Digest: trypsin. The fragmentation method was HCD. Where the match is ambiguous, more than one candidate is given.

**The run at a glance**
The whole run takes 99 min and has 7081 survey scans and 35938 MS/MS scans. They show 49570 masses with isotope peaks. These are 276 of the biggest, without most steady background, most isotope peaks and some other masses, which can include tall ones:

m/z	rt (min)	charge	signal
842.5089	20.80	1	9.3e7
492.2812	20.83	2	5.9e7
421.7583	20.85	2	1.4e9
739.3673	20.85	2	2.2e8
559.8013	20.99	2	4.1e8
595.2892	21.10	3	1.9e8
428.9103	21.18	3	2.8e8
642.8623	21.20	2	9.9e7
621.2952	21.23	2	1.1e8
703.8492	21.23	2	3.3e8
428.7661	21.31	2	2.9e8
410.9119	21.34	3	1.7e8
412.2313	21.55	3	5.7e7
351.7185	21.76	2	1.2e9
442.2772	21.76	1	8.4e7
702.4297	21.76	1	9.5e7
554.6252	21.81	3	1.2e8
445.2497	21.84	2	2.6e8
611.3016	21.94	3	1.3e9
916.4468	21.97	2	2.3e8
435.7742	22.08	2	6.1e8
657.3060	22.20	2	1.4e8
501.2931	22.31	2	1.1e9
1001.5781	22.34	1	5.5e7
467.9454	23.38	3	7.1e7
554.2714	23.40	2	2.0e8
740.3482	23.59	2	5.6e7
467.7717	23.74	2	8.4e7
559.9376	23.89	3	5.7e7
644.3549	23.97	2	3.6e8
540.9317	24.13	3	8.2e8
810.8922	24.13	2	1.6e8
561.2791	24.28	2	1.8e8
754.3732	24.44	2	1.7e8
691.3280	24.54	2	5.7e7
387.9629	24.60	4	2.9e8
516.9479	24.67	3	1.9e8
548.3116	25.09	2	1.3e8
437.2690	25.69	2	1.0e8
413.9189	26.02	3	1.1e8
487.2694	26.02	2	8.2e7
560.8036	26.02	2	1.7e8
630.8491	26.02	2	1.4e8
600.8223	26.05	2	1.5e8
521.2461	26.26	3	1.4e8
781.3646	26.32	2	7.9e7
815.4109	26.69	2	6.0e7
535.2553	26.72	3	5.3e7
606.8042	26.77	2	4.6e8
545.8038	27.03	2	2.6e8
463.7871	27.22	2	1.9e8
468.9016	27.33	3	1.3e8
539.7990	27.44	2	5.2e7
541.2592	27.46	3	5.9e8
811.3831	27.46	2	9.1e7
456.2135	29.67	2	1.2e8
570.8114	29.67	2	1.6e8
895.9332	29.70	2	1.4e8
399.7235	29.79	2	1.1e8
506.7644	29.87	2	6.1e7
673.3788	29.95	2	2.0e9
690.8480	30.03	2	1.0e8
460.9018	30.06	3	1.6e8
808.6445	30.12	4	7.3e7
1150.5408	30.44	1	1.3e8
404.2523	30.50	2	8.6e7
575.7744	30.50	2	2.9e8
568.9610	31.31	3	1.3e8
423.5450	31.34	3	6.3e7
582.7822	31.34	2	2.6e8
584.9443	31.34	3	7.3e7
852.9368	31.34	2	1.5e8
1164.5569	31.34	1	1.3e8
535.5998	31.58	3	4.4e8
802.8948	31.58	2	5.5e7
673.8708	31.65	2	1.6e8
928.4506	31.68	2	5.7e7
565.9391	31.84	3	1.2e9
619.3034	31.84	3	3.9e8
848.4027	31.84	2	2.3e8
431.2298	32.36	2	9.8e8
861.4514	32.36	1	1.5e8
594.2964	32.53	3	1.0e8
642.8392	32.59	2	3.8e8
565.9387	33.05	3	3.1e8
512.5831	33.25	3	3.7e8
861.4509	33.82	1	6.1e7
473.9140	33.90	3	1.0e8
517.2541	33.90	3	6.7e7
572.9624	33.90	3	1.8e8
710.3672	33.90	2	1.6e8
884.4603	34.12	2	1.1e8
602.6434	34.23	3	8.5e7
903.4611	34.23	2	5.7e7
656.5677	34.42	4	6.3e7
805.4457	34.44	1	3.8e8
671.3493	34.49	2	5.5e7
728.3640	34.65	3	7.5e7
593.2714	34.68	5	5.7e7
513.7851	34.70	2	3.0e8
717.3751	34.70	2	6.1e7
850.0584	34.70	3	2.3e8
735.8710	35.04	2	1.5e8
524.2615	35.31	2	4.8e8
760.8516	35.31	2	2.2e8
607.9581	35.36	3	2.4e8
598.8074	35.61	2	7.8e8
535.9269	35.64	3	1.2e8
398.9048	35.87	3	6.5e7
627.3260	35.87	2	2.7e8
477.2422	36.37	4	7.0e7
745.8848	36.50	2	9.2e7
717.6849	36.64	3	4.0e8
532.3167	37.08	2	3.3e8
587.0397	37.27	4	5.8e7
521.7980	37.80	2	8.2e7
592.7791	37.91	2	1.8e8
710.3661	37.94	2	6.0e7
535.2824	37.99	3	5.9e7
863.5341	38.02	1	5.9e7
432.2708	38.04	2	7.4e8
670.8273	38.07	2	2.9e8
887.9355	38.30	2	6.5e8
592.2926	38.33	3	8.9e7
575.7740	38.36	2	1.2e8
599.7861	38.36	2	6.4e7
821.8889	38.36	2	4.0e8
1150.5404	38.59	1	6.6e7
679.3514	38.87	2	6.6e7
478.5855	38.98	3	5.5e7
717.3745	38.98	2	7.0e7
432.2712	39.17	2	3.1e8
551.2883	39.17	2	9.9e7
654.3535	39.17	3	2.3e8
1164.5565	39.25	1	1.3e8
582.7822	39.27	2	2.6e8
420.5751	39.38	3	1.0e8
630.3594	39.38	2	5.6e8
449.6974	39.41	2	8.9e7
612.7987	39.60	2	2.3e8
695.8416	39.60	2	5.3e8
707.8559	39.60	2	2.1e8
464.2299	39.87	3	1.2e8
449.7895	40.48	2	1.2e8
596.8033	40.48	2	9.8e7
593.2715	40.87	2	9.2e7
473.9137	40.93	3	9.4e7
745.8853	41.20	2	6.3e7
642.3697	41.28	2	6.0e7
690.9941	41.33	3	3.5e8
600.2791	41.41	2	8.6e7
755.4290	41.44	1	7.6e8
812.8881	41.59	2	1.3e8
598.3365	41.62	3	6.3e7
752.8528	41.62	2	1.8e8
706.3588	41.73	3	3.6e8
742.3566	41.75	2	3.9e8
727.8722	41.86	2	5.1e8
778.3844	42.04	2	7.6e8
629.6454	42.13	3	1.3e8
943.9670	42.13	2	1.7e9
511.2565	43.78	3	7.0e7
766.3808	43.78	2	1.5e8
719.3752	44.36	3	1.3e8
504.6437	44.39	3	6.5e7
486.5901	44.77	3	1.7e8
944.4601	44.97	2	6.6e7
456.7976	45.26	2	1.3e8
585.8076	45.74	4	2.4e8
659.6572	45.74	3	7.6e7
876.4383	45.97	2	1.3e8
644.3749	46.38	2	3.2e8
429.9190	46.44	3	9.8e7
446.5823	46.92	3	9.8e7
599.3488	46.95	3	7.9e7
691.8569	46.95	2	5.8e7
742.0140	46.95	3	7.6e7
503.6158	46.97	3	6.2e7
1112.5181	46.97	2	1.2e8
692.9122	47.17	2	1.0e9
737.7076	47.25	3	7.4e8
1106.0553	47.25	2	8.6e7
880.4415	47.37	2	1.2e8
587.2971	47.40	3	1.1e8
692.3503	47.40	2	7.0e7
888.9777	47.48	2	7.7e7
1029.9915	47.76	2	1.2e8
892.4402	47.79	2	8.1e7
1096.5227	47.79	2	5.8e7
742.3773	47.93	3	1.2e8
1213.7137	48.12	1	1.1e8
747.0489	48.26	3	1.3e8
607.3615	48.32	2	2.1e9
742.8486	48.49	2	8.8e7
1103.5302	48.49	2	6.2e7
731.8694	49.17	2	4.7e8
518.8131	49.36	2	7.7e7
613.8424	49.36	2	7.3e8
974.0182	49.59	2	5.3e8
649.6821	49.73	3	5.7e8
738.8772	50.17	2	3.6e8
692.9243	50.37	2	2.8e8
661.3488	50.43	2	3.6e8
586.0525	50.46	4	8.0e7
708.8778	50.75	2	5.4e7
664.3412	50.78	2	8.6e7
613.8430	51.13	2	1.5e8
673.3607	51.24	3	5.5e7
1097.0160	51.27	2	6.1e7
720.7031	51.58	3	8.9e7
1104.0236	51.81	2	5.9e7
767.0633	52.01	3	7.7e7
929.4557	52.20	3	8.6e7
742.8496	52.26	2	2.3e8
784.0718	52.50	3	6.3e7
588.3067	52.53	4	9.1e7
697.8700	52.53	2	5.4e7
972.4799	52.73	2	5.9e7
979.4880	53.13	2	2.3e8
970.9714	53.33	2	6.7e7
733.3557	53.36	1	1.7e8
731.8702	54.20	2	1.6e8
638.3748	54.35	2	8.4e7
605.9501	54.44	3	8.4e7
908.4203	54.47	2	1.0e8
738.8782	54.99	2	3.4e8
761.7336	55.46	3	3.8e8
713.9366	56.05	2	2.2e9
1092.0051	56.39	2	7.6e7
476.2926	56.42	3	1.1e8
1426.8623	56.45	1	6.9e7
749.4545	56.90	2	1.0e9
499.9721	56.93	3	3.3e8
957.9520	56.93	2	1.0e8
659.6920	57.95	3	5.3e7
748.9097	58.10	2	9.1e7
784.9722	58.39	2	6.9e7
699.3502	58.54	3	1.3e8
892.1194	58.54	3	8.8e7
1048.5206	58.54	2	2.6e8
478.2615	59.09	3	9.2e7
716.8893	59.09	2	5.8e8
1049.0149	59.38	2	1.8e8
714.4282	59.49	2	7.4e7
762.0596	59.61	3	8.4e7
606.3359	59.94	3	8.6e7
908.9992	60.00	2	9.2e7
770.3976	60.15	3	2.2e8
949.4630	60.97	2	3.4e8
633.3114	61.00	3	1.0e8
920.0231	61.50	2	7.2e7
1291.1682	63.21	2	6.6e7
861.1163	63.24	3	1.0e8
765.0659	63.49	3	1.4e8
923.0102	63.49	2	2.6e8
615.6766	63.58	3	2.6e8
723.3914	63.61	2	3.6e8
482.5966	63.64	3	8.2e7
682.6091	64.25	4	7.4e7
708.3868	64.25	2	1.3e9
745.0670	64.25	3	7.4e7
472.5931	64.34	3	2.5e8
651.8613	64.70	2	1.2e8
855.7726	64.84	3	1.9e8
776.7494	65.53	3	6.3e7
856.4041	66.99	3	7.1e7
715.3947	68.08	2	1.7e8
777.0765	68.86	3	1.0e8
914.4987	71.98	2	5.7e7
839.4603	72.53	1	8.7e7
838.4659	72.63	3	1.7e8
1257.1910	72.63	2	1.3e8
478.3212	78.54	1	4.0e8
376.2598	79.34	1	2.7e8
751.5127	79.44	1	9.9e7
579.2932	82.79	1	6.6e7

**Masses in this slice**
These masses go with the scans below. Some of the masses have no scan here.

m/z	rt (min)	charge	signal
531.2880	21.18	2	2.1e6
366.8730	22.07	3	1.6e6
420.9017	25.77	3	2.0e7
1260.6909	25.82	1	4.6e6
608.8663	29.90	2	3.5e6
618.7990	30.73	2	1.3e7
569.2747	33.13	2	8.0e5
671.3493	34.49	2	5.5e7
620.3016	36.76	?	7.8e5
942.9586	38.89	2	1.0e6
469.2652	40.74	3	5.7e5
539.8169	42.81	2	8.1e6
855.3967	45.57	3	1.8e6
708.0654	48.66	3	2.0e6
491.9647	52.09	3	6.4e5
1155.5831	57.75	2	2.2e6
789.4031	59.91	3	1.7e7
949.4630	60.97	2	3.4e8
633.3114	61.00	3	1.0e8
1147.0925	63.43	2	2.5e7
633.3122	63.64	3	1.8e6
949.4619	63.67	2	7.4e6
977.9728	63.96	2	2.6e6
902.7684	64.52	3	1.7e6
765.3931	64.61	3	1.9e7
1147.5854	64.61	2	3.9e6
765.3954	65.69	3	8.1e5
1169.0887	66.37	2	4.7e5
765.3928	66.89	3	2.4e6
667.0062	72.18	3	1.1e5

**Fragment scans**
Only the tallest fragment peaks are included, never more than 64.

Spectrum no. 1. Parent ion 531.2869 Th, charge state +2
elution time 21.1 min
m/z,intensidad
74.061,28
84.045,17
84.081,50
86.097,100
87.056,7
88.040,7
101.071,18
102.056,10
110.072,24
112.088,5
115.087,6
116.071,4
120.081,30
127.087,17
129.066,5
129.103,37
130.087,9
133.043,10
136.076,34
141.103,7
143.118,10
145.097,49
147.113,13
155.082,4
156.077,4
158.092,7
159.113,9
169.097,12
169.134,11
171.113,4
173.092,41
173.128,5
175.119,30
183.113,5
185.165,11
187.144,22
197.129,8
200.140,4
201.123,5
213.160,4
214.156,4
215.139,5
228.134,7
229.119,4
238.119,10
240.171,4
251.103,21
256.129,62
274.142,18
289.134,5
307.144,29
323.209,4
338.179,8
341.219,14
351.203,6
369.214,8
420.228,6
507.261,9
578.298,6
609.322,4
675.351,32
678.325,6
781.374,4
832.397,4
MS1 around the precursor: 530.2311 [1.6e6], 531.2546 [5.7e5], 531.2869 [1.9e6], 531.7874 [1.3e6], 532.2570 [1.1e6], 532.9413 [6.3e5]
Rank 1: TATIPASLC[+57.0215]K
Estimated confidence: 0.99
Assignments:
* 147.113 = y1
* 307.144 = y2
* 420.228 = y3
* 507.261 = y4
* 578.298 = y5
* 675.351 = y6
* 338.179 = y6 2+
* 173.092 = b2
* 274.142 = b3
* 129.103 = y1-H2O
* 130.087 = y1-NH3
* 289.134 = y2-H2O
* 155.082 = b2-H2O
* 256.129 = b3-H2O
* 369.214 = b4-H2O
* 74.061 = a1
* 145.097 = a2
* 141.103 = int(PA-CO)
* 169.097 = int(PA)
* 173.128 = int(SL-CO)
* 183.113 = int(SL-H2O)
* 187.144 = int(TI-CO)
* 197.129 = int(TI-H2O)
* 201.123 = int(SL)
* 215.139 = int(TI)
* 84.081 = imm(K-NH3)
* 86.097 = imm(L/I)
* 133.043 = imm(C(cam))

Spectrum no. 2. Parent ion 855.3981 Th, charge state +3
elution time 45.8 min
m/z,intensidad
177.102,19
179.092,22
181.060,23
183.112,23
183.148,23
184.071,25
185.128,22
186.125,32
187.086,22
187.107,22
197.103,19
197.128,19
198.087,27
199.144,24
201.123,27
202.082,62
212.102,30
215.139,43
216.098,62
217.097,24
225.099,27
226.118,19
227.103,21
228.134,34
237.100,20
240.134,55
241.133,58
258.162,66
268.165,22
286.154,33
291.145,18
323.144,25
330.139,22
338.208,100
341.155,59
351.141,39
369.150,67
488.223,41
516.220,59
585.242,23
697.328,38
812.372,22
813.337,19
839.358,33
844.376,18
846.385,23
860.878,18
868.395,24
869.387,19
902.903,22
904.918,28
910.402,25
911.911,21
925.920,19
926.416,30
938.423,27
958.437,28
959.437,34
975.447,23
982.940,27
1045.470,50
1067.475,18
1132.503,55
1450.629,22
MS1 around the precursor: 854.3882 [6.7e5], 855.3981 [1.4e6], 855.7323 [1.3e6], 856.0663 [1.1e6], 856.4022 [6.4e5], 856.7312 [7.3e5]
Rank 1: unidentified
Some peaks fit a peptide that may have been co-isolated: GSLGGGFSSGGFSGGSFSR/2 at m/z 854.39, with y7 697.328, y10 958.437, y11 1045.470, y12 1132.503, y16 1450.629

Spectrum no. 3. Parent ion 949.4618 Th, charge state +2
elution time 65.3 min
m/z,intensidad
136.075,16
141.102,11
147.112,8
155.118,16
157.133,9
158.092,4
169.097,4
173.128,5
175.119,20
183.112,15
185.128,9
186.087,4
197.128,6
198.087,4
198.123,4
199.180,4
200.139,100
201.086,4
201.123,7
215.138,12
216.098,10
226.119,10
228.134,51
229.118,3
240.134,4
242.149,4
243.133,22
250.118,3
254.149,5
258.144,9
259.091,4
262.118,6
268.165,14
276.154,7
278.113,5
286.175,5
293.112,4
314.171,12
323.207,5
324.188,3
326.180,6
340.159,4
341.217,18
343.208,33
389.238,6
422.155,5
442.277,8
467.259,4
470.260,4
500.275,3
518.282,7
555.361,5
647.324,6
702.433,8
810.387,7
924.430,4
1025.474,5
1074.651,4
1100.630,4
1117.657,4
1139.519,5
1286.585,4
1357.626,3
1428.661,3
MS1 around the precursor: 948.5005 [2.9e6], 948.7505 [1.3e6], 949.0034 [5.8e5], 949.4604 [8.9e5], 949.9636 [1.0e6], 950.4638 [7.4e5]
Rank 1: NILEAAFNTNYEEIEK
Estimated confidence: 0.99
Assignments:
* 147.112 = y1
* 276.154 = y2
* 389.238 = y3
* 518.282 = y4
* 647.324 = y5
* 810.387 = y6
* 924.430 = y7
* 1025.474 = y8
* 1139.519 = y9
* 1286.585 = y10
* 1357.626 = y11
* 1428.661 = y12
* 228.134 = b2
* 341.217 = b3
* 470.260 = b4
* 258.144 = y2-H2O
* 500.275 = y4-H2O
* 323.207 = b3-H2O
* 324.188 = b3-NH3
* 200.139 = a2
* 198.087 = int(NT-H2O)
* 201.086 = int(EA)
* 215.138 = int(LE-CO)
* 216.098 = int(NT)
* 243.133 = int(LE)
* 250.118 = int(NY-CO)
* 259.091 = int(EE)
* 262.118 = int(FN)
* 278.113 = int(NY)
* 293.112 = int(YE)
* 314.171 = int(LEA)
* 422.155 = int(YEE)
* 136.075 = imm(Y)

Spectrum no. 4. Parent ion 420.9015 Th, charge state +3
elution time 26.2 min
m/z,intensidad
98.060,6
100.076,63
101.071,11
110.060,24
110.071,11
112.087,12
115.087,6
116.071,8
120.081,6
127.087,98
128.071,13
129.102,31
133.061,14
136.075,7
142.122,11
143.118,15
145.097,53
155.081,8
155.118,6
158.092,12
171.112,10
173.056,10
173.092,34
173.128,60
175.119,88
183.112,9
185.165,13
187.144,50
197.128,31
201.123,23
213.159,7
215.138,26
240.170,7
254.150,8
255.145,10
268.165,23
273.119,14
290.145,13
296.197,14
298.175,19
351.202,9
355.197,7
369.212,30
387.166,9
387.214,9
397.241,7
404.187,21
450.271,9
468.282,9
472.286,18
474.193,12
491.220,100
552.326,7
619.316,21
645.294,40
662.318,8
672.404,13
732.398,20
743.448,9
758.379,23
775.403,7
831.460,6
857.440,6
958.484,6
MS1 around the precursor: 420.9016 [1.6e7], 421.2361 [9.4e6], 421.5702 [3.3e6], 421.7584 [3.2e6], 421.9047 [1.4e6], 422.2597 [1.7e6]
Rank 1: ATLTVLK[+43.0058]SNDR
Estimated confidence: 0.90
Assignments:
* 175.119 = y1
* 290.145 = y2
* 404.187 = y3
* 491.220 = y4
* 662.318 = y5
* 775.403 = y6
* 173.092 = b2
* 158.092 = y1-NH3
* 273.119 = y2-NH3
* 474.193 = y4-NH3
* 645.294 = y5-NH3
* 758.379 = y6-NH3
* 857.440 = y7-NH3
* 958.484 = y8-NH3
* 155.081 = b2-H2O
* 268.165 = b3-H2O
* 369.212 = b4-H2O
* 468.282 = b5-H2O
* 145.097 = a2
* 173.128 = int(TV-CO)
* 183.112 = int(TV-H2O)
* 185.165 = int(VL-CO)
* 187.144 = int(TL-CO)
* 197.128 = int(TL-H2O)
* 201.123 = int(TV)
* 213.159 = int(VL)
* 215.138 = int(TL)
* 112.087 = imm(R-NH3)

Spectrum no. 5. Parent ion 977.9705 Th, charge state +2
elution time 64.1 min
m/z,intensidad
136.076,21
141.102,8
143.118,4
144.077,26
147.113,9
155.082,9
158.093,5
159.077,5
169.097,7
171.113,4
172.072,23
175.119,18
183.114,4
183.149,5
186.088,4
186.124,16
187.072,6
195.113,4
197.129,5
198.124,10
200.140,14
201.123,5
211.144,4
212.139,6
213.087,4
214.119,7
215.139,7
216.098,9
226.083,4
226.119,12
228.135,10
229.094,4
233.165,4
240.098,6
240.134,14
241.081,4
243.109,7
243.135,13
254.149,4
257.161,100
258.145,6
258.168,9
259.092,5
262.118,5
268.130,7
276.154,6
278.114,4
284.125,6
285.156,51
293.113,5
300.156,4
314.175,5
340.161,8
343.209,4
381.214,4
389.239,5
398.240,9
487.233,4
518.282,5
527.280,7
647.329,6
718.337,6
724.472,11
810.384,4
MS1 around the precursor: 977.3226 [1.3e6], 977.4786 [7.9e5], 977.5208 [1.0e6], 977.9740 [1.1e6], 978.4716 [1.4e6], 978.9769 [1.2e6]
Against scan 3, this peptide measures about 57.02 Da heavier. Shared peaks include scan 3's y1, y2, y3, y4, y5 and y6. Moved by the same mass: scan 3's b2 to 285.156, b3 to 398.240, b4 to 527.280.
Rank 1: [+57.0215]-NILEAAFNTNYEEIEK
Estimated confidence: 0.90
Assignments:
* 147.113 = y1
* 276.154 = y2
* 389.239 = y3
* 518.282 = y4
* 647.329 = y5
* 810.384 = y6
* 172.072 = b1
* 285.156 = b2
* 398.240 = b3
* 527.280 = b4
* 258.145 = y2-H2O
* 268.130 = b2-NH3
* 381.214 = b3-NH3
* 144.077 = a1
* 257.161 = a2
* 215.139 = int(LE-CO)
* 216.098 = int(NT)
* 241.081 = int(EE-H2O)
* 243.135 = int(LE)
* 259.092 = int(EE)
* 262.118 = int(FN)
* 278.114 = int(NY)
* 293.113 = int(YE)
* 136.076 = imm(Y)

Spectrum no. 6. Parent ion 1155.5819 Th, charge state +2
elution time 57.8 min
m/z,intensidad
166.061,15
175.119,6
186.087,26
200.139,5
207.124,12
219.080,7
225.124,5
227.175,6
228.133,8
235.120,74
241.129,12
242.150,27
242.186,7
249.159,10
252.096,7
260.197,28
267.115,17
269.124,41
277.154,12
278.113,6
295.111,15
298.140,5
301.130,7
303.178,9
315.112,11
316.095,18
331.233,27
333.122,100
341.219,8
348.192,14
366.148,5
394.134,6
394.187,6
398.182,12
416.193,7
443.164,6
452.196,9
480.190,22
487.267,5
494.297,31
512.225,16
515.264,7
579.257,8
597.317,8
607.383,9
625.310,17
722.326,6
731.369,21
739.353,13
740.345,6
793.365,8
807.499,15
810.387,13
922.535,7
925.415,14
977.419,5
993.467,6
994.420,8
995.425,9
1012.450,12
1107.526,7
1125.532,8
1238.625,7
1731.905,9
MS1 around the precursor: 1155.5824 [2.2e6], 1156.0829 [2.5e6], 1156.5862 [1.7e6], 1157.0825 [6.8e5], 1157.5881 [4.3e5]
Rank 1: NAM[+15.9949]FVPHYNLNAN[+0.9840]SIIYALK
Estimated confidence: 0.40
Other contenders: NAM[+15.9949]FVPHYNLNAN[+0.9840]SILYALK, 0.40
Leucine and isoleucine cannot be told apart here.
Assignments, assuming the first:
* 260.197 = y2
* 331.233 = y3
* 494.297 = y4
* 607.383 = y5
* 807.499 = y7
* 1731.905 = y15
* 186.087 = b2
* 333.122 = b3
* 480.190 = b4
* 579.257 = b5
* 242.186 = y2-H2O
* 269.124 = b3-CH4SO
* 315.112 = b3-H2O
* 316.095 = b3-NH3
* 416.193 = b4-CH4SO
* 515.264 = b5-CH4SO
* 452.196 = a4
* 348.192 = int(IYA)
* 366.148 = int(AM[+15.9949]F)
* 398.182 = int(PHY)
* 512.225 = int(PHYN)
* 625.310 = int(PHYNL)
* 739.353 = int(PHYNLN)

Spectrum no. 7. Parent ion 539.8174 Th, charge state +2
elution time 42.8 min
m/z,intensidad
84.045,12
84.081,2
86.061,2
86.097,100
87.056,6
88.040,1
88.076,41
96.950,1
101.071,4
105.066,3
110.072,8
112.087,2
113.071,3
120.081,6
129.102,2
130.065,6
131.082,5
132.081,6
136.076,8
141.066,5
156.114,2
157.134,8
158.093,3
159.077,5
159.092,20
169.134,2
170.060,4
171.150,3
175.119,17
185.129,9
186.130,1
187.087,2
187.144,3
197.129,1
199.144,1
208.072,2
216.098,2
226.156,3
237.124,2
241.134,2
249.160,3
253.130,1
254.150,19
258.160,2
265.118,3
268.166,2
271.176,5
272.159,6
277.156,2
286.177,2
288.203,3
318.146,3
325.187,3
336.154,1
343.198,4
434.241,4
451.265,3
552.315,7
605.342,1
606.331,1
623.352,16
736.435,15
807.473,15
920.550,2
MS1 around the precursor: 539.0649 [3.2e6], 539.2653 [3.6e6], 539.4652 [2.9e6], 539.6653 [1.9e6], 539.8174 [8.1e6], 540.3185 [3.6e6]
Rank 1: GTIALATYLR
Estimated confidence: 0.99
Assignments:
* 175.119 = y1
* 288.203 = y2
* 451.265 = y3
* 552.315 = y4
* 623.352 = y5
* 736.435 = y6
* 807.473 = y7
* 920.550 = y8
* 159.077 = b2
* 272.159 = b3
* 343.198 = b4
* 158.093 = y1-NH3
* 271.176 = y2-NH3
* 434.241 = y3-NH3
* 605.342 = y5-H2O
* 606.331 = y5-NH3
* 141.066 = b2-H2O
* 254.150 = b3-H2O
* 325.187 = b4-H2O
* 131.082 = a2
* 157.134 = int(IA-CO)
* 185.129 = int(IA)
* 237.124 = int(TY-CO)
* 249.160 = int(YL-CO)
* 265.118 = int(TY)
* 268.166 = int(TIA-H2O)
* 277.156 = int(YL)
* 286.177 = int(TIA)
* 318.146 = int(ATY-H2O)
* 336.154 = int(ATY)
* 86.097 = imm(L/I)
* 112.087 = imm(R-NH3)
* 136.076 = imm(Y)
* 186.130 = int(IA) isotope

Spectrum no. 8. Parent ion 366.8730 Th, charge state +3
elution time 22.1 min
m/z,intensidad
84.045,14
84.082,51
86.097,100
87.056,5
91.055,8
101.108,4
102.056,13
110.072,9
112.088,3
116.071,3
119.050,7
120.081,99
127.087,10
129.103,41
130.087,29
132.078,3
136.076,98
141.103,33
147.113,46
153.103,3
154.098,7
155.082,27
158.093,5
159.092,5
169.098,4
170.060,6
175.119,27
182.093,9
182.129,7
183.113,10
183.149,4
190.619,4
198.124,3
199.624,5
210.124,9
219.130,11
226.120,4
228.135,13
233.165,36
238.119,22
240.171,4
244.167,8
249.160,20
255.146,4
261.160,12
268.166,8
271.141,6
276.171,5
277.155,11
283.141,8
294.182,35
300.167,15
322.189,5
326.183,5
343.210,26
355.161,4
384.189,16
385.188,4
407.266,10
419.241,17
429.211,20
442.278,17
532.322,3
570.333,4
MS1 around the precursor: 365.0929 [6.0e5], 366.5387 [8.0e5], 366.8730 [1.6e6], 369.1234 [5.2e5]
Rank 1: none found

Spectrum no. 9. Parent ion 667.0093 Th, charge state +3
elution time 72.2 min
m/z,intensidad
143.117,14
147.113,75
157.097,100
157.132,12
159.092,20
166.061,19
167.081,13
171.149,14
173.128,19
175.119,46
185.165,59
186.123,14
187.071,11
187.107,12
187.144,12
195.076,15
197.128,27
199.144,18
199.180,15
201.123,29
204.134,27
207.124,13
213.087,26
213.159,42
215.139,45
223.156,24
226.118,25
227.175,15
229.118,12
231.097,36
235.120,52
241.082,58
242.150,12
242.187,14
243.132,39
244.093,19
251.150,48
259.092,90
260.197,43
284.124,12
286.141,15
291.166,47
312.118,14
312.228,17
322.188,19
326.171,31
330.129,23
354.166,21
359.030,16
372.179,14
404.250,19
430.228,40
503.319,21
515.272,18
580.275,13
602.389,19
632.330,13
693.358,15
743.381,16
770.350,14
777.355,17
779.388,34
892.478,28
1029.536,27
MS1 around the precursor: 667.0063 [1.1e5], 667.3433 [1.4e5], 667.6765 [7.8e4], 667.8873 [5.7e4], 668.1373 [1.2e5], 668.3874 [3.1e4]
Rank 1: GVEEIEEALHLFENELK
Estimated confidence: 0.90
Assignments:
* 147.113 = y1
* 260.197 = y2
* 632.330 = y5
* 779.388 = y6
* 892.478 = y7
* 1029.536 = y8
* 515.272 = y8 2+
* 157.097 = b2
* 286.141 = b3
* 242.187 = y2-H2O
* 312.118 = int(EEA-H2O)
* 322.188 = int(ALH)
* 330.129 = int(EEA)
* 354.166 = int(EEI-H2O)
* 372.179 = int(EEI)

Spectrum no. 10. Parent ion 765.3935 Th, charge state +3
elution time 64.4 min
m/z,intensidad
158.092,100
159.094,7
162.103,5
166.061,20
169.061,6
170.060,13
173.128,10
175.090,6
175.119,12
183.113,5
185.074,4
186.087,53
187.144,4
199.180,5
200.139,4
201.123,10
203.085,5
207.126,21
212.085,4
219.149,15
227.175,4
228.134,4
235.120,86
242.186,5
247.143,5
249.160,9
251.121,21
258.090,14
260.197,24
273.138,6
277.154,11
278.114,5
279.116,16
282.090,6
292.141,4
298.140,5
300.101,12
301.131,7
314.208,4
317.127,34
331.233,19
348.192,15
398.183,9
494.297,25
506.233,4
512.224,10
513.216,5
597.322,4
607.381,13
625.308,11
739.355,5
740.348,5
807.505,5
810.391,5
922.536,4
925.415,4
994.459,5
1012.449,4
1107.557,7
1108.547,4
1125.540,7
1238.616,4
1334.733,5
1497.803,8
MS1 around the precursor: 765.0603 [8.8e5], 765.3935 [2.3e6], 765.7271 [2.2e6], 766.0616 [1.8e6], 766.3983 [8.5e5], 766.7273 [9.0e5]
Rank 1: NAMFVPHYNLNAN[+0.9840]SIIYALK
Estimated confidence: 0.55
Other contenders: NAMFVPHYN[+0.9840]LNANSIIYALK, 0.15; NAMFVPHYN[+0.9840]LNANSILYALK, 0.15; NAMFVPHYNLN[+0.9840]ANSIIYALK, 0.15
Assignments, assuming the first:
* 260.197 = y2
* 331.233 = y3
* 494.297 = y4
* 607.381 = y5
* 807.505 = y7
* 1334.733 = y12
* 1497.803 = y13
* 186.087 = b2
* 317.127 = b3
* 242.186 = y2-H2O
* 314.208 = y3-NH3
* 169.061 = b2-NH3
* 300.101 = b3-NH3
* 158.092 = a2
* 173.128 = int(SI-CO)
* 175.090 = int(AM-CO)
* 183.113 = int(SI-H2O)
* 199.180 = int(II-CO)
* 200.139 = int(NL-CO)
* 201.123 = int(SI)
* 203.085 = int(AM)
* 207.126 = int(PH-CO)
* 219.149 = int(FV-CO)
* 227.175 = int(II)
* 228.134 = int(NL)
* 235.120 = int(PH)
* 247.143 = int(FV)
* 249.160 = int(IY-CO)
* 251.121 = int(MF-CO)
* 277.154 = int(IY)
* 278.114 = int(YN)
* 279.116 = int(MF)
* 301.131 = int(HY)
* 348.192 = int(IYA)
* 398.183 = int(PHY)
* 512.224 = int(PHYN)
* 625.308 = int(PHYNL)
* 739.355 = int(PHYNLN)
* 159.094 = a2 isotope

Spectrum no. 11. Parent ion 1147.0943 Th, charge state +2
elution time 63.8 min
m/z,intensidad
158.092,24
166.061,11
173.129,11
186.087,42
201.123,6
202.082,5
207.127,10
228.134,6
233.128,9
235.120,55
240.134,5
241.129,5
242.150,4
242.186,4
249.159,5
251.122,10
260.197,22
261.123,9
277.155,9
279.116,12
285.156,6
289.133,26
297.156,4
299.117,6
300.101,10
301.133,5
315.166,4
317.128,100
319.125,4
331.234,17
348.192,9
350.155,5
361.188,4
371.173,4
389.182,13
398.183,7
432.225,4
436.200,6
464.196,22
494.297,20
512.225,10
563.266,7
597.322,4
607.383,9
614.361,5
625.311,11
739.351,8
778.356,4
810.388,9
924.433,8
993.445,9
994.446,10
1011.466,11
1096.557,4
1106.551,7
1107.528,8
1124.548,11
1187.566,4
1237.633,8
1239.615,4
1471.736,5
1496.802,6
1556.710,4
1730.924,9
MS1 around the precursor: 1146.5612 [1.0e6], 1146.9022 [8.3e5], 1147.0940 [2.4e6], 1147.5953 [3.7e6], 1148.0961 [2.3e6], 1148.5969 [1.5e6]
Rank 1: NAMFVPHYNLNANSIIYALK
Estimated confidence: 0.50
Other contenders: NAMFVPHYNLNANSILYALK, 0.50
Leucine and isoleucine cannot be told apart here.
Assignments, assuming the first:
* 260.197 = y2
* 331.234 = y3
* 494.297 = y4
* 607.383 = y5
* 1496.802 = y13
* 1730.924 = y15
* 186.087 = b2
* 317.128 = b3
* 464.196 = b4
* 563.266 = b5
* 1187.566 = b10
* 242.186 = y2-H2O
* 299.117 = b3-H2O
* 300.101 = b3-NH3
* 778.356 = b14-H2O 2+
* 158.092 = a2
* 289.133 = a3
* 436.200 = a4
* 173.129 = int(SI-CO)
* 201.123 = int(SI)
* 202.082 = int(NS)
* 228.134 = int(NL)
* 235.120 = int(PH)
* 249.159 = int(IY-CO)
* 251.122 = int(MF-CO)
* 277.155 = int(IY)
* 279.116 = int(MF)
* 297.156 = int(NSI-H2O)
* 315.166 = int(NSI)
* 348.192 = int(IYA)
* 350.155 = int(AMF)
* 398.183 = int(PHY)
* 512.225 = int(PHYN)
* 625.311 = int(PHYNL)
* 739.351 = int(PHYNLN)

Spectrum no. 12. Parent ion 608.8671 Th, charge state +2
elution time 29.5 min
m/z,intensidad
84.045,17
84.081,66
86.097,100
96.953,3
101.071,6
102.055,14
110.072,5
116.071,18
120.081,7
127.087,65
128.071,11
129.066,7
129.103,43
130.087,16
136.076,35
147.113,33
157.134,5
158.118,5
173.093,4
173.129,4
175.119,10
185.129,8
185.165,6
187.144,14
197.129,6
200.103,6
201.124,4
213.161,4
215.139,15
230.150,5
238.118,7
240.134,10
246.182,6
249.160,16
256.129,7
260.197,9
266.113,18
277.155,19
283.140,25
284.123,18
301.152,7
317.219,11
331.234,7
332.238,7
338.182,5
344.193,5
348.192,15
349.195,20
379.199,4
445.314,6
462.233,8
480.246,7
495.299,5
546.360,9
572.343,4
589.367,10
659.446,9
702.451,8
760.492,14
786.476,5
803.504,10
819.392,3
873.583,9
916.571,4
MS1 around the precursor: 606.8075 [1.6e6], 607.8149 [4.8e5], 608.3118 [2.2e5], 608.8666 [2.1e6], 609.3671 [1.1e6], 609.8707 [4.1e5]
Rank 1: unknown

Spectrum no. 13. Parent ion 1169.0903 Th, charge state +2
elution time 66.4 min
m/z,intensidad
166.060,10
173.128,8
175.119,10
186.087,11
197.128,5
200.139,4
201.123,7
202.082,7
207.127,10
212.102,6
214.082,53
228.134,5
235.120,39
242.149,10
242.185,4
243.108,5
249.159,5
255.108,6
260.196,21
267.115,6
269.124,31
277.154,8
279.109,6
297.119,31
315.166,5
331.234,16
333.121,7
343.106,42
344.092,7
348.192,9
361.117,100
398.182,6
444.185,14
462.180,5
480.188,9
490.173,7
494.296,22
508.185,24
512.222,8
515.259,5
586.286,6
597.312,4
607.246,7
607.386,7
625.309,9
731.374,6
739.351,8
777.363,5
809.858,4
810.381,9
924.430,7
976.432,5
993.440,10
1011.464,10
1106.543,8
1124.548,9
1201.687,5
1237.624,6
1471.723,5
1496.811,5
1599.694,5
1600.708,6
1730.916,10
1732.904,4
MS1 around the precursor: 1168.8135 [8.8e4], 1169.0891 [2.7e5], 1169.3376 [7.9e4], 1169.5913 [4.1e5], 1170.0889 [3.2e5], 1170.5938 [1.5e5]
Rank 1: [+27.9949]-NAM[+15.9949]FVPHYNLNANSIIYALK
Estimated confidence: 0.20
Other contenders: [+27.9949]-NAM[+15.9949]FVPHYNLNANSILYALK, 0.20
Leucine and isoleucine cannot be told apart here.
Assignments, assuming the first:
* 260.196 = y2
* 331.234 = y3
* 494.296 = y4
* 607.386 = y5
* 1496.811 = y13
* 1730.916 = y15
* 214.082 = b2
* 361.117 = b3
* 508.185 = b4
* 242.185 = y2-H2O
* 1201.687 = y11-H2O
* 297.119 = b3-CH4SO
* 343.106 = b3-H2O
* 344.092 = b3-NH3
* 444.185 = b4-CH4SO
* 490.173 = b4-H2O
* 777.363 = b7-CH4SO
* 1599.694 = b14-H2O
* 186.087 = a2
* 333.121 = a3
* 480.188 = a4
* 173.128 = int(SI-CO)
* 197.128 = int(VP)
* 200.139 = int(NL-CO)
* 201.123 = int(SI)
* 202.082 = int(NS)
* 228.134 = int(NL)
* 235.120 = int(PH)
* 249.159 = int(IY-CO)
* 277.154 = int(IY)
* 315.166 = int(NSI)
* 348.192 = int(IYA)
* 398.182 = int(PHY)
* 512.222 = int(PHYN)
* 625.309 = int(PHYNL)
* 739.351 = int(PHYNLN)
* 1600.708 = b14-H2O isotope

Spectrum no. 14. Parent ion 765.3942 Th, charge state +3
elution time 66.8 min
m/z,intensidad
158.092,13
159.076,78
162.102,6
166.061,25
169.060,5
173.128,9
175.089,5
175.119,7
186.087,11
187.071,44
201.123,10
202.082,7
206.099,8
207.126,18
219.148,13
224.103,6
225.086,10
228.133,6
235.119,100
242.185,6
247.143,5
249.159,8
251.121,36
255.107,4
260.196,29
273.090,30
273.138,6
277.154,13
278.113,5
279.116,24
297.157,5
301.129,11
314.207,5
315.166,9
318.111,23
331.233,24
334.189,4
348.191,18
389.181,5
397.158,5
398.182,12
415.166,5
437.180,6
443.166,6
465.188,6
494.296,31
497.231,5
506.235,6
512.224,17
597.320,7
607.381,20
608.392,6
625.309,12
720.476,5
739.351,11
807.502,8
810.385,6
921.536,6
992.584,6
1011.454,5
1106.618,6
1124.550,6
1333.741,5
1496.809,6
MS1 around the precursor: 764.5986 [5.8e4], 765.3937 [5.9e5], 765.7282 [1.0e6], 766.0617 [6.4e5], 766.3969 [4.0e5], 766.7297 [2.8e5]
Rank 1: N[+0.9840]AMFVPHYNLNANSIIYALK
Estimated confidence: 0.50
Other contenders: N[+0.9840]AMFVPHYNLNANSILYALK, 0.50
Leucine and isoleucine cannot be told apart here.
Assignments, assuming the first:
* 260.196 = y2
* 331.233 = y3
* 494.296 = y4
* 607.381 = y5
* 807.502 = y7
* 921.536 = y8
* 992.584 = y9
* 1106.618 = y10
* 1333.741 = y12
* 1496.809 = y13
* 187.071 = b2
* 318.111 = b3
* 242.185 = y2-H2O
* 314.207 = y3-NH3
* 169.060 = b2-H2O
* 159.076 = a2
* 297.157 = int(NSI-H2O)
* 315.166 = int(NSI)
* 334.189 = int(VPH)
* 348.191 = int(IYA)
* 398.182 = int(PHY)
* 512.224 = int(PHYN)
* 625.309 = int(PHYNL)
* 739.351 = int(PHYNLN)

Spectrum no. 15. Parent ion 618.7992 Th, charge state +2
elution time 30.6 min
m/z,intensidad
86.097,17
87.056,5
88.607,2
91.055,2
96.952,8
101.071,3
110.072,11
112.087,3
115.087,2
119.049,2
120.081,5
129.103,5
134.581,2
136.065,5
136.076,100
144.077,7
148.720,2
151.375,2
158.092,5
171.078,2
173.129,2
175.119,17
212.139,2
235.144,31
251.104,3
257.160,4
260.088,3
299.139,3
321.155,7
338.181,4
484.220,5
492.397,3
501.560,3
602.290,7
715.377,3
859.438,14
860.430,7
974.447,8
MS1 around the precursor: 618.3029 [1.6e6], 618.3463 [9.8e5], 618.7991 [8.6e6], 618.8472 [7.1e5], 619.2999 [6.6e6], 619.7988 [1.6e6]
Rank 1: VYDGSLTYYR
Estimated confidence: 0.99
Assignments:
* 175.119 = y1
* 338.181 = y2
* 602.290 = y4
* 715.377 = y5
* 859.438 = y7
* 974.447 = y8
* 158.092 = y1-NH3
* 321.155 = y2-NH3
* 484.220 = y3-NH3
* 235.144 = a2
* 260.088 = int(DGS)
* 86.097 = imm(L/I)
* 112.087 = imm(R-NH3)
* 136.076 = imm(Y)

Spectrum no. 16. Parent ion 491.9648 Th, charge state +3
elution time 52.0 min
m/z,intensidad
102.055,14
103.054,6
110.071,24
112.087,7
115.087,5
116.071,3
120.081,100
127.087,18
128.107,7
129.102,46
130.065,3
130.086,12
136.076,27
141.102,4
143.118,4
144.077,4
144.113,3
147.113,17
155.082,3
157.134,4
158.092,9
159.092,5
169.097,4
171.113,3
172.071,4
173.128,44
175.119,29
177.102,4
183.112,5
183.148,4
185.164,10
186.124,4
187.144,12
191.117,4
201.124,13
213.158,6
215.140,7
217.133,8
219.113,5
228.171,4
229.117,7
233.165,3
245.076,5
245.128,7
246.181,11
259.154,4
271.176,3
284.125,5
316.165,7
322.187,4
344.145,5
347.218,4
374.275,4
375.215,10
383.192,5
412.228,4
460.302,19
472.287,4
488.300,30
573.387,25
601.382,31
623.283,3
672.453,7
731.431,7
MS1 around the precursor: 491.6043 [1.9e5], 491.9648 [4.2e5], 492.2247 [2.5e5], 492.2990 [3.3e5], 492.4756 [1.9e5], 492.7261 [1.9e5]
Rank 1: unknown

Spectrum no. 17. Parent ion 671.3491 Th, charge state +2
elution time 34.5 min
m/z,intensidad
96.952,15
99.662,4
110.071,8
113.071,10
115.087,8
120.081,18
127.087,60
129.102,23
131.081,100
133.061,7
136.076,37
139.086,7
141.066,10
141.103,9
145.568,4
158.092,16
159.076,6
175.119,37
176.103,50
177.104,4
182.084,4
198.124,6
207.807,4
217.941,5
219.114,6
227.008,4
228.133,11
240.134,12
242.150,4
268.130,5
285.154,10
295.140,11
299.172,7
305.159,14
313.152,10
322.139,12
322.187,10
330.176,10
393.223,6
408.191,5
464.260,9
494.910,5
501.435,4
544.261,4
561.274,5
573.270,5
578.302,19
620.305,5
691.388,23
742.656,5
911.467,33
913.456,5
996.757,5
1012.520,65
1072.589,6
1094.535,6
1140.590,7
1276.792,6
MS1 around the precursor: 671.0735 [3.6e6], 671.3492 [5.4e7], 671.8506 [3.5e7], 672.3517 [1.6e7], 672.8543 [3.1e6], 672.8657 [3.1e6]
Rank 1: unassigned

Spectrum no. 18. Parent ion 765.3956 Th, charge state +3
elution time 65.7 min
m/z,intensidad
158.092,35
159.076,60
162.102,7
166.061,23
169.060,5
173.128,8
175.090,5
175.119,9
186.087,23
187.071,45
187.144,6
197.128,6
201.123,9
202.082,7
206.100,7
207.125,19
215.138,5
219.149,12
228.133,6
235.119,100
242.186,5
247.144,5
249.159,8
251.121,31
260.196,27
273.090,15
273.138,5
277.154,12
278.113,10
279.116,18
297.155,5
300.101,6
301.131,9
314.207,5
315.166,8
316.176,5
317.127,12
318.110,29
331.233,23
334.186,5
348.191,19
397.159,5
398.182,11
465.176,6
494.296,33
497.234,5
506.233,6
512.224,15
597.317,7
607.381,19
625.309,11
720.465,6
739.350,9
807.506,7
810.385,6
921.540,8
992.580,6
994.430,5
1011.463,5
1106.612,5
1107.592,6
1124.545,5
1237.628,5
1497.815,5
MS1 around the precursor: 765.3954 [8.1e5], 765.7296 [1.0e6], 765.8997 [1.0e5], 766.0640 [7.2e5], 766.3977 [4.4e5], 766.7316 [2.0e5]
Rank 1: N[+0.9840]AMFVPHYNLNANSIIYALK
Estimated confidence: 0.40
Other contenders: N[+0.9840]AMFVPHYNLNANSILYALK, 0.40; NAMFVPHYN[+0.9840]LNANSIIYALK, 0.10; NAMFVPHYNLN[+0.9840]ANSIIYALK, 0.05
Assignments, assuming the first:
* 260.196 = y2
* 331.233 = y3
* 494.296 = y4
* 607.381 = y5
* 720.465 = y6
* 921.540 = y8
* 992.580 = y9
* 1106.612 = y10
* 187.071 = b2
* 318.110 = b3
* 465.176 = b4
* 242.186 = y2-H2O
* 314.207 = y3-NH3
* 169.060 = b2-H2O
* 300.101 = b3-H2O
* 159.076 = a2
* 297.155 = int(NSI-H2O)
* 315.166 = int(NSI)
* 334.186 = int(VPH)
* 348.191 = int(IYA)
* 398.182 = int(PHY)
* 512.224 = int(PHYN)
* 625.309 = int(PHYNL)
* 739.350 = int(PHYNLN)

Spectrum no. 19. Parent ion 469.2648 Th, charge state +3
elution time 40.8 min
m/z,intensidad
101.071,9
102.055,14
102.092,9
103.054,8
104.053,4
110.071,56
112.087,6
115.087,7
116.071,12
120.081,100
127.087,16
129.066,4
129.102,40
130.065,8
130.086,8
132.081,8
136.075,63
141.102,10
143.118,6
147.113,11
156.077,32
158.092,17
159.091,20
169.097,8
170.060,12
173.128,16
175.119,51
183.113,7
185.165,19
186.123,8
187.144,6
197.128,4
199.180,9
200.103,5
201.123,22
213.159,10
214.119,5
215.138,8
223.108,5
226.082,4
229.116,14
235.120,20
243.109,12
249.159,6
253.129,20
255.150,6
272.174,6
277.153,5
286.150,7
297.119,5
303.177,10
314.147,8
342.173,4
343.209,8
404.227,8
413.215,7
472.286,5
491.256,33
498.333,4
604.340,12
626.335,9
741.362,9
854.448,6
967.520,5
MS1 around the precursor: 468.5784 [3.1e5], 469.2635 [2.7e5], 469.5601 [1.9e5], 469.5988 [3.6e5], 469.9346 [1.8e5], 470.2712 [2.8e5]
Rank 1: VNQAIYLISTGAR
Estimated confidence: 0.99
Assignments:
* 175.119 = y1
* 303.177 = y3
* 404.227 = y4
* 491.256 = y5
* 604.340 = y6
* 214.119 = b2
* 342.173 = b3
* 413.215 = b4
* 158.092 = y1-NH3
* 286.150 = y3-NH3
* 186.123 = a2
* 314.147 = int(NQA)
* 101.071 = imm(Q)
* 112.087 = imm(R-NH3)
* 136.075 = imm(Y)

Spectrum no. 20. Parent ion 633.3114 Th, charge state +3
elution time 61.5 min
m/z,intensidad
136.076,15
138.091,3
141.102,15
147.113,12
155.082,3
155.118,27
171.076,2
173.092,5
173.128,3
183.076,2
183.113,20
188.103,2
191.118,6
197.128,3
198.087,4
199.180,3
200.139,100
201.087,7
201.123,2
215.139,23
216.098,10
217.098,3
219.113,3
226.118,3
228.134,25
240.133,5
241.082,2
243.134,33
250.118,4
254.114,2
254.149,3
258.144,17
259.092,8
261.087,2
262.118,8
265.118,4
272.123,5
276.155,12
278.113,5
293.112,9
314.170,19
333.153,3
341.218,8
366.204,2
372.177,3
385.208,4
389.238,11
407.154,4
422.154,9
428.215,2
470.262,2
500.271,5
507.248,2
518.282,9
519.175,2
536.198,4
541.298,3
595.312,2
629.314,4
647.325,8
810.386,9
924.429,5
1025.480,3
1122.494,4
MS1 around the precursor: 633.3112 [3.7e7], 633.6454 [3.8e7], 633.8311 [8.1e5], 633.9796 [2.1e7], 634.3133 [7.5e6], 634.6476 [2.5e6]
Same neutral mass as scan 3, in a different charge state, but 4 min earlier. Recurring here: scan 3's y1, y2, y3, y4, y5, y6, y7 and y8.
Rank 1: NILEAAFNTNYEEIEK
Estimated confidence: 0.99
Assignments:
* 147.113 = y1
* 276.155 = y2
* 389.238 = y3
* 518.282 = y4
* 647.325 = y5
* 810.386 = y6
* 924.429 = y7
* 1025.480 = y8
* 228.134 = b2
* 341.218 = b3
* 470.262 = b4
* 541.298 = b5
* 258.144 = y2-H2O
* 500.271 = y4-H2O
* 629.314 = y5-H2O
* 1122.494 = y9-NH3
* 595.312 = b6-NH3
* 200.139 = a2
* 173.092 = int(EA-CO)
* 183.076 = int(EA-H2O)
* 188.103 = int(NT-CO)
* 191.118 = int(AF-CO)
* 198.087 = int(NT-H2O)
* 201.087 = int(EA)
* 215.139 = int(LE-CO)
* 216.098 = int(NT)
* 219.113 = int(AF)
* 241.082 = int(EE-H2O)
* 243.134 = int(LE)
* 250.118 = int(NY-CO)
* 254.114 = int(EAA-H2O)
* 259.092 = int(EE)
* 262.118 = int(FN)
* 265.118 = int(YE-CO)
* 272.123 = int(EAA)
* 278.113 = int(NY)
* 293.112 = int(YE)
* 314.170 = int(LEA)
* 333.153 = int(AFN)
* 372.177 = int(EEI)
* 385.208 = int(LEAA)
* 407.154 = int(NYE)
* 422.154 = int(YEE)
* 536.198 = int(NYEE)
* 136.076 = imm(Y)

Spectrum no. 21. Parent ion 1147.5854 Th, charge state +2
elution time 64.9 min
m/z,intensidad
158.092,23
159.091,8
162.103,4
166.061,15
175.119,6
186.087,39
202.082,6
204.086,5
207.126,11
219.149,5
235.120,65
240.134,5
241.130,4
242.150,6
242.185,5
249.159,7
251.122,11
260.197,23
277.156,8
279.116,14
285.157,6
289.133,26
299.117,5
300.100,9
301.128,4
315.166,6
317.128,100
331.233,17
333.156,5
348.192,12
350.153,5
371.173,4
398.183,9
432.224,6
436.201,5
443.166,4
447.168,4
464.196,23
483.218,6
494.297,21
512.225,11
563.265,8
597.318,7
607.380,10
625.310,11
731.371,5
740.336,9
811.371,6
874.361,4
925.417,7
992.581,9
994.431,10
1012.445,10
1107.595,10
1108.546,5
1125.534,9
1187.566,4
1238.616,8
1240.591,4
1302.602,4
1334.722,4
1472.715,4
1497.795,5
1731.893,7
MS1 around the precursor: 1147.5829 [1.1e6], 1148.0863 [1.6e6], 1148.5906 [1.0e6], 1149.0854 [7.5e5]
Rank 1: NAMFVPHYNLN[+0.9840]ANSIIYALK
Estimated confidence: 0.50
Other contenders: NAMFVPHYNLN[+0.9840]ANSILYALK, 0.50
Leucine and isoleucine cannot be told apart here.
Assignments, assuming the first:
* 260.197 = y2
* 331.233 = y3
* 494.297 = y4
* 607.380 = y5
* 992.581 = y9
* 1107.595 = y10
* 1334.722 = y12
* 1497.795 = y13
* 1731.893 = y15
* 186.087 = b2
* 317.128 = b3
* 464.196 = b4
* 563.265 = b5
* 1187.566 = b10
* 1302.602 = b11
* 242.185 = y2-H2O
* 299.117 = b3-H2O
* 300.100 = b3-NH3
* 447.168 = b4-NH3
* 158.092 = a2
* 289.133 = a3
* 436.201 = a4
* 202.082 = int(NS)
* 235.120 = int(PH)
* 249.159 = int(IY-CO)
* 251.122 = int(MF-CO)
* 277.156 = int(IY)
* 279.116 = int(MF)
* 301.128 = int(HY)
* 315.166 = int(NSI)
* 348.192 = int(IYA)
* 350.153 = int(AMF)
* 398.183 = int(PHY)
* 512.225 = int(PHYN)
* 625.310 = int(PHYNL)
* 740.336 = int(PHYNLN[+0.9840])

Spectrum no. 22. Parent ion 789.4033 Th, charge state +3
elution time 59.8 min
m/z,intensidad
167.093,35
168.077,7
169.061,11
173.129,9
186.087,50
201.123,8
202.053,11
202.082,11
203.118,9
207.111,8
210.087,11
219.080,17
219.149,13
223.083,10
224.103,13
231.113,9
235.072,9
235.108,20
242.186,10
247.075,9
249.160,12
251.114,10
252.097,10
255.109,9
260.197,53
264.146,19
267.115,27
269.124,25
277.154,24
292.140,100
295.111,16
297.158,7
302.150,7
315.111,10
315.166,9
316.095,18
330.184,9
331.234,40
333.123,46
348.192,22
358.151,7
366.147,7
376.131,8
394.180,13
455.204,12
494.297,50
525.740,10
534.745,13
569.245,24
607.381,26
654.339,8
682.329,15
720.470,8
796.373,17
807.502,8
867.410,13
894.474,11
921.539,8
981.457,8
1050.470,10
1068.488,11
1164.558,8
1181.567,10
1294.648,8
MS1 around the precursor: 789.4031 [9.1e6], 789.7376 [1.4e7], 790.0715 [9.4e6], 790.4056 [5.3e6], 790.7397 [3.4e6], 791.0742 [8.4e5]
Rank 1: NAM[+15.9949]FVPH[+57.0215]YNLNANSIIYALK
Estimated confidence: 0.35
Other contenders: NAM[+15.9949]FVPH[+57.0215]YNLNANSILYALK, 0.35
Leucine and isoleucine cannot be told apart here.
Assignments, assuming the first:
* 260.197 = y2
* 331.234 = y3
* 494.297 = y4
* 607.381 = y5
* 720.470 = y6
* 807.502 = y7
* 921.539 = y8
* 894.474 = y15 2+
* 186.087 = b2
* 333.123 = b3
* 242.186 = y2-H2O
* 168.077 = b2-H2O
* 169.061 = b2-NH3
* 269.124 = b3-CH4SO
* 315.111 = b3-H2O
* 316.095 = b3-NH3
* 297.158 = int(NSI-H2O)
* 315.166 = int(NSI)
* 348.192 = int(IYA)
* 366.147 = int(AM[+15.9949]F)
* 394.180 = int(M[+15.9949]FV)
* 455.204 = int(PH[+57.0215]Y)
* 569.245 = int(PH[+57.0215]YN)
* 682.329 = int(PH[+57.0215]YNL)
* 796.373 = int(PH[+57.0215]YNLN)

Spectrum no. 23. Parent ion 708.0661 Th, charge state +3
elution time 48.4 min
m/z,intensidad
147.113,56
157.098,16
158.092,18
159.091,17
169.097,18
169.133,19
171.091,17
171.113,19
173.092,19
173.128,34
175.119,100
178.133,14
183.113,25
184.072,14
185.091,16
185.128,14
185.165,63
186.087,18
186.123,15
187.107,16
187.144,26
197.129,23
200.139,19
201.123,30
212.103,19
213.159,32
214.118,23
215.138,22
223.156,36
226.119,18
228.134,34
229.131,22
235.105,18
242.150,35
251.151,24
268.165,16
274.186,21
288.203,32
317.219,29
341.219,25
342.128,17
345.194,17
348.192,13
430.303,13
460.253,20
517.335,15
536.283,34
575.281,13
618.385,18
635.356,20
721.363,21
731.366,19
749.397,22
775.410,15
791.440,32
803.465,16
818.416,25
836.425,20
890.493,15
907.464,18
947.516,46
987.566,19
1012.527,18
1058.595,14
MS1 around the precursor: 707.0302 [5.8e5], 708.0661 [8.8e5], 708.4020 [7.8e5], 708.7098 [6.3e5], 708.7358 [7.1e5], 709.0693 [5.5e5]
Rank 1: LVQIEHALTAVGSGQTSLGIK
Estimated confidence: 0.99
Assignments:
* 147.113 = y1
* 317.219 = y3
* 430.303 = y4
* 517.335 = y5
* 618.385 = y6
* 803.465 = y8
* 890.493 = y9
* 947.516 = y10
* 213.159 = b2
* 341.219 = b3
* 791.440 = b7
* 987.566 = b9-H2O
* 1058.595 = b10-H2O
* 185.165 = a2
* 228.134 = int(AVG)

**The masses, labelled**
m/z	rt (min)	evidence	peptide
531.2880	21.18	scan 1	TATIPASLC[+57.0215]K
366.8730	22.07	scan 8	no label
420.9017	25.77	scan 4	ATLTVLK[+43.0058]SNDR
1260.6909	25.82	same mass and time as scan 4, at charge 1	ATLTVLK[+43.0058]SNDR
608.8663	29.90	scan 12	no label
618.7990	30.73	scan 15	VYDGSLTYYR
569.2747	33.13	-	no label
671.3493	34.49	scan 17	no label
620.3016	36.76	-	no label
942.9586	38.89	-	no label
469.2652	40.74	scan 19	VNQAIYLISTGAR
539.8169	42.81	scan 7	GTIALATYLR
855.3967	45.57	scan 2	no label
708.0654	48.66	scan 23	LVQIEHALTAVGSGQTSLGIK
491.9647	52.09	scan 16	no label
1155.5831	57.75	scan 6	NAM[+15.9949]FVPHYNLNAN[+0.9840]SIIYALK (only a guess)
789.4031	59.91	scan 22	NAM[+15.9949]FVPH[+57.0215]YNLNANSIIYALK (only a guess)
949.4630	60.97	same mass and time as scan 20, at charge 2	NILEAAFNTNYEEIEK
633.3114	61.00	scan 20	NILEAAFNTNYEEIEK
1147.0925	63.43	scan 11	NAMFVPHYNLNANSIIYALK (I or L uncertain)
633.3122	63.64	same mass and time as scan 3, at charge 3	NILEAAFNTNYEEIEK
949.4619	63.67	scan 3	NILEAAFNTNYEEIEK
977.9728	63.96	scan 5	[+57.0215]-NILEAAFNTNYEEIEK
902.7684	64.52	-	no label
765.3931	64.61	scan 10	NAMFVPHYNLNAN[+0.9840]SIIYALK (site uncertain)
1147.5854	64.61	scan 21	NAMFVPHYNLN[+0.9840]ANSIIYALK (I or L uncertain)
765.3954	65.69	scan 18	N[+0.9840]AMFVPHYNLNANSIIYALK (site uncertain)
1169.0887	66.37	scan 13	[+27.9949]-NAM[+15.9949]FVPHYNLNANSIIYALK (only a guess)
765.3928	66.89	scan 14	N[+0.9840]AMFVPHYNLNANSIIYALK (I or L uncertain)
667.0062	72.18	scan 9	GVEEIEEALHLFENELK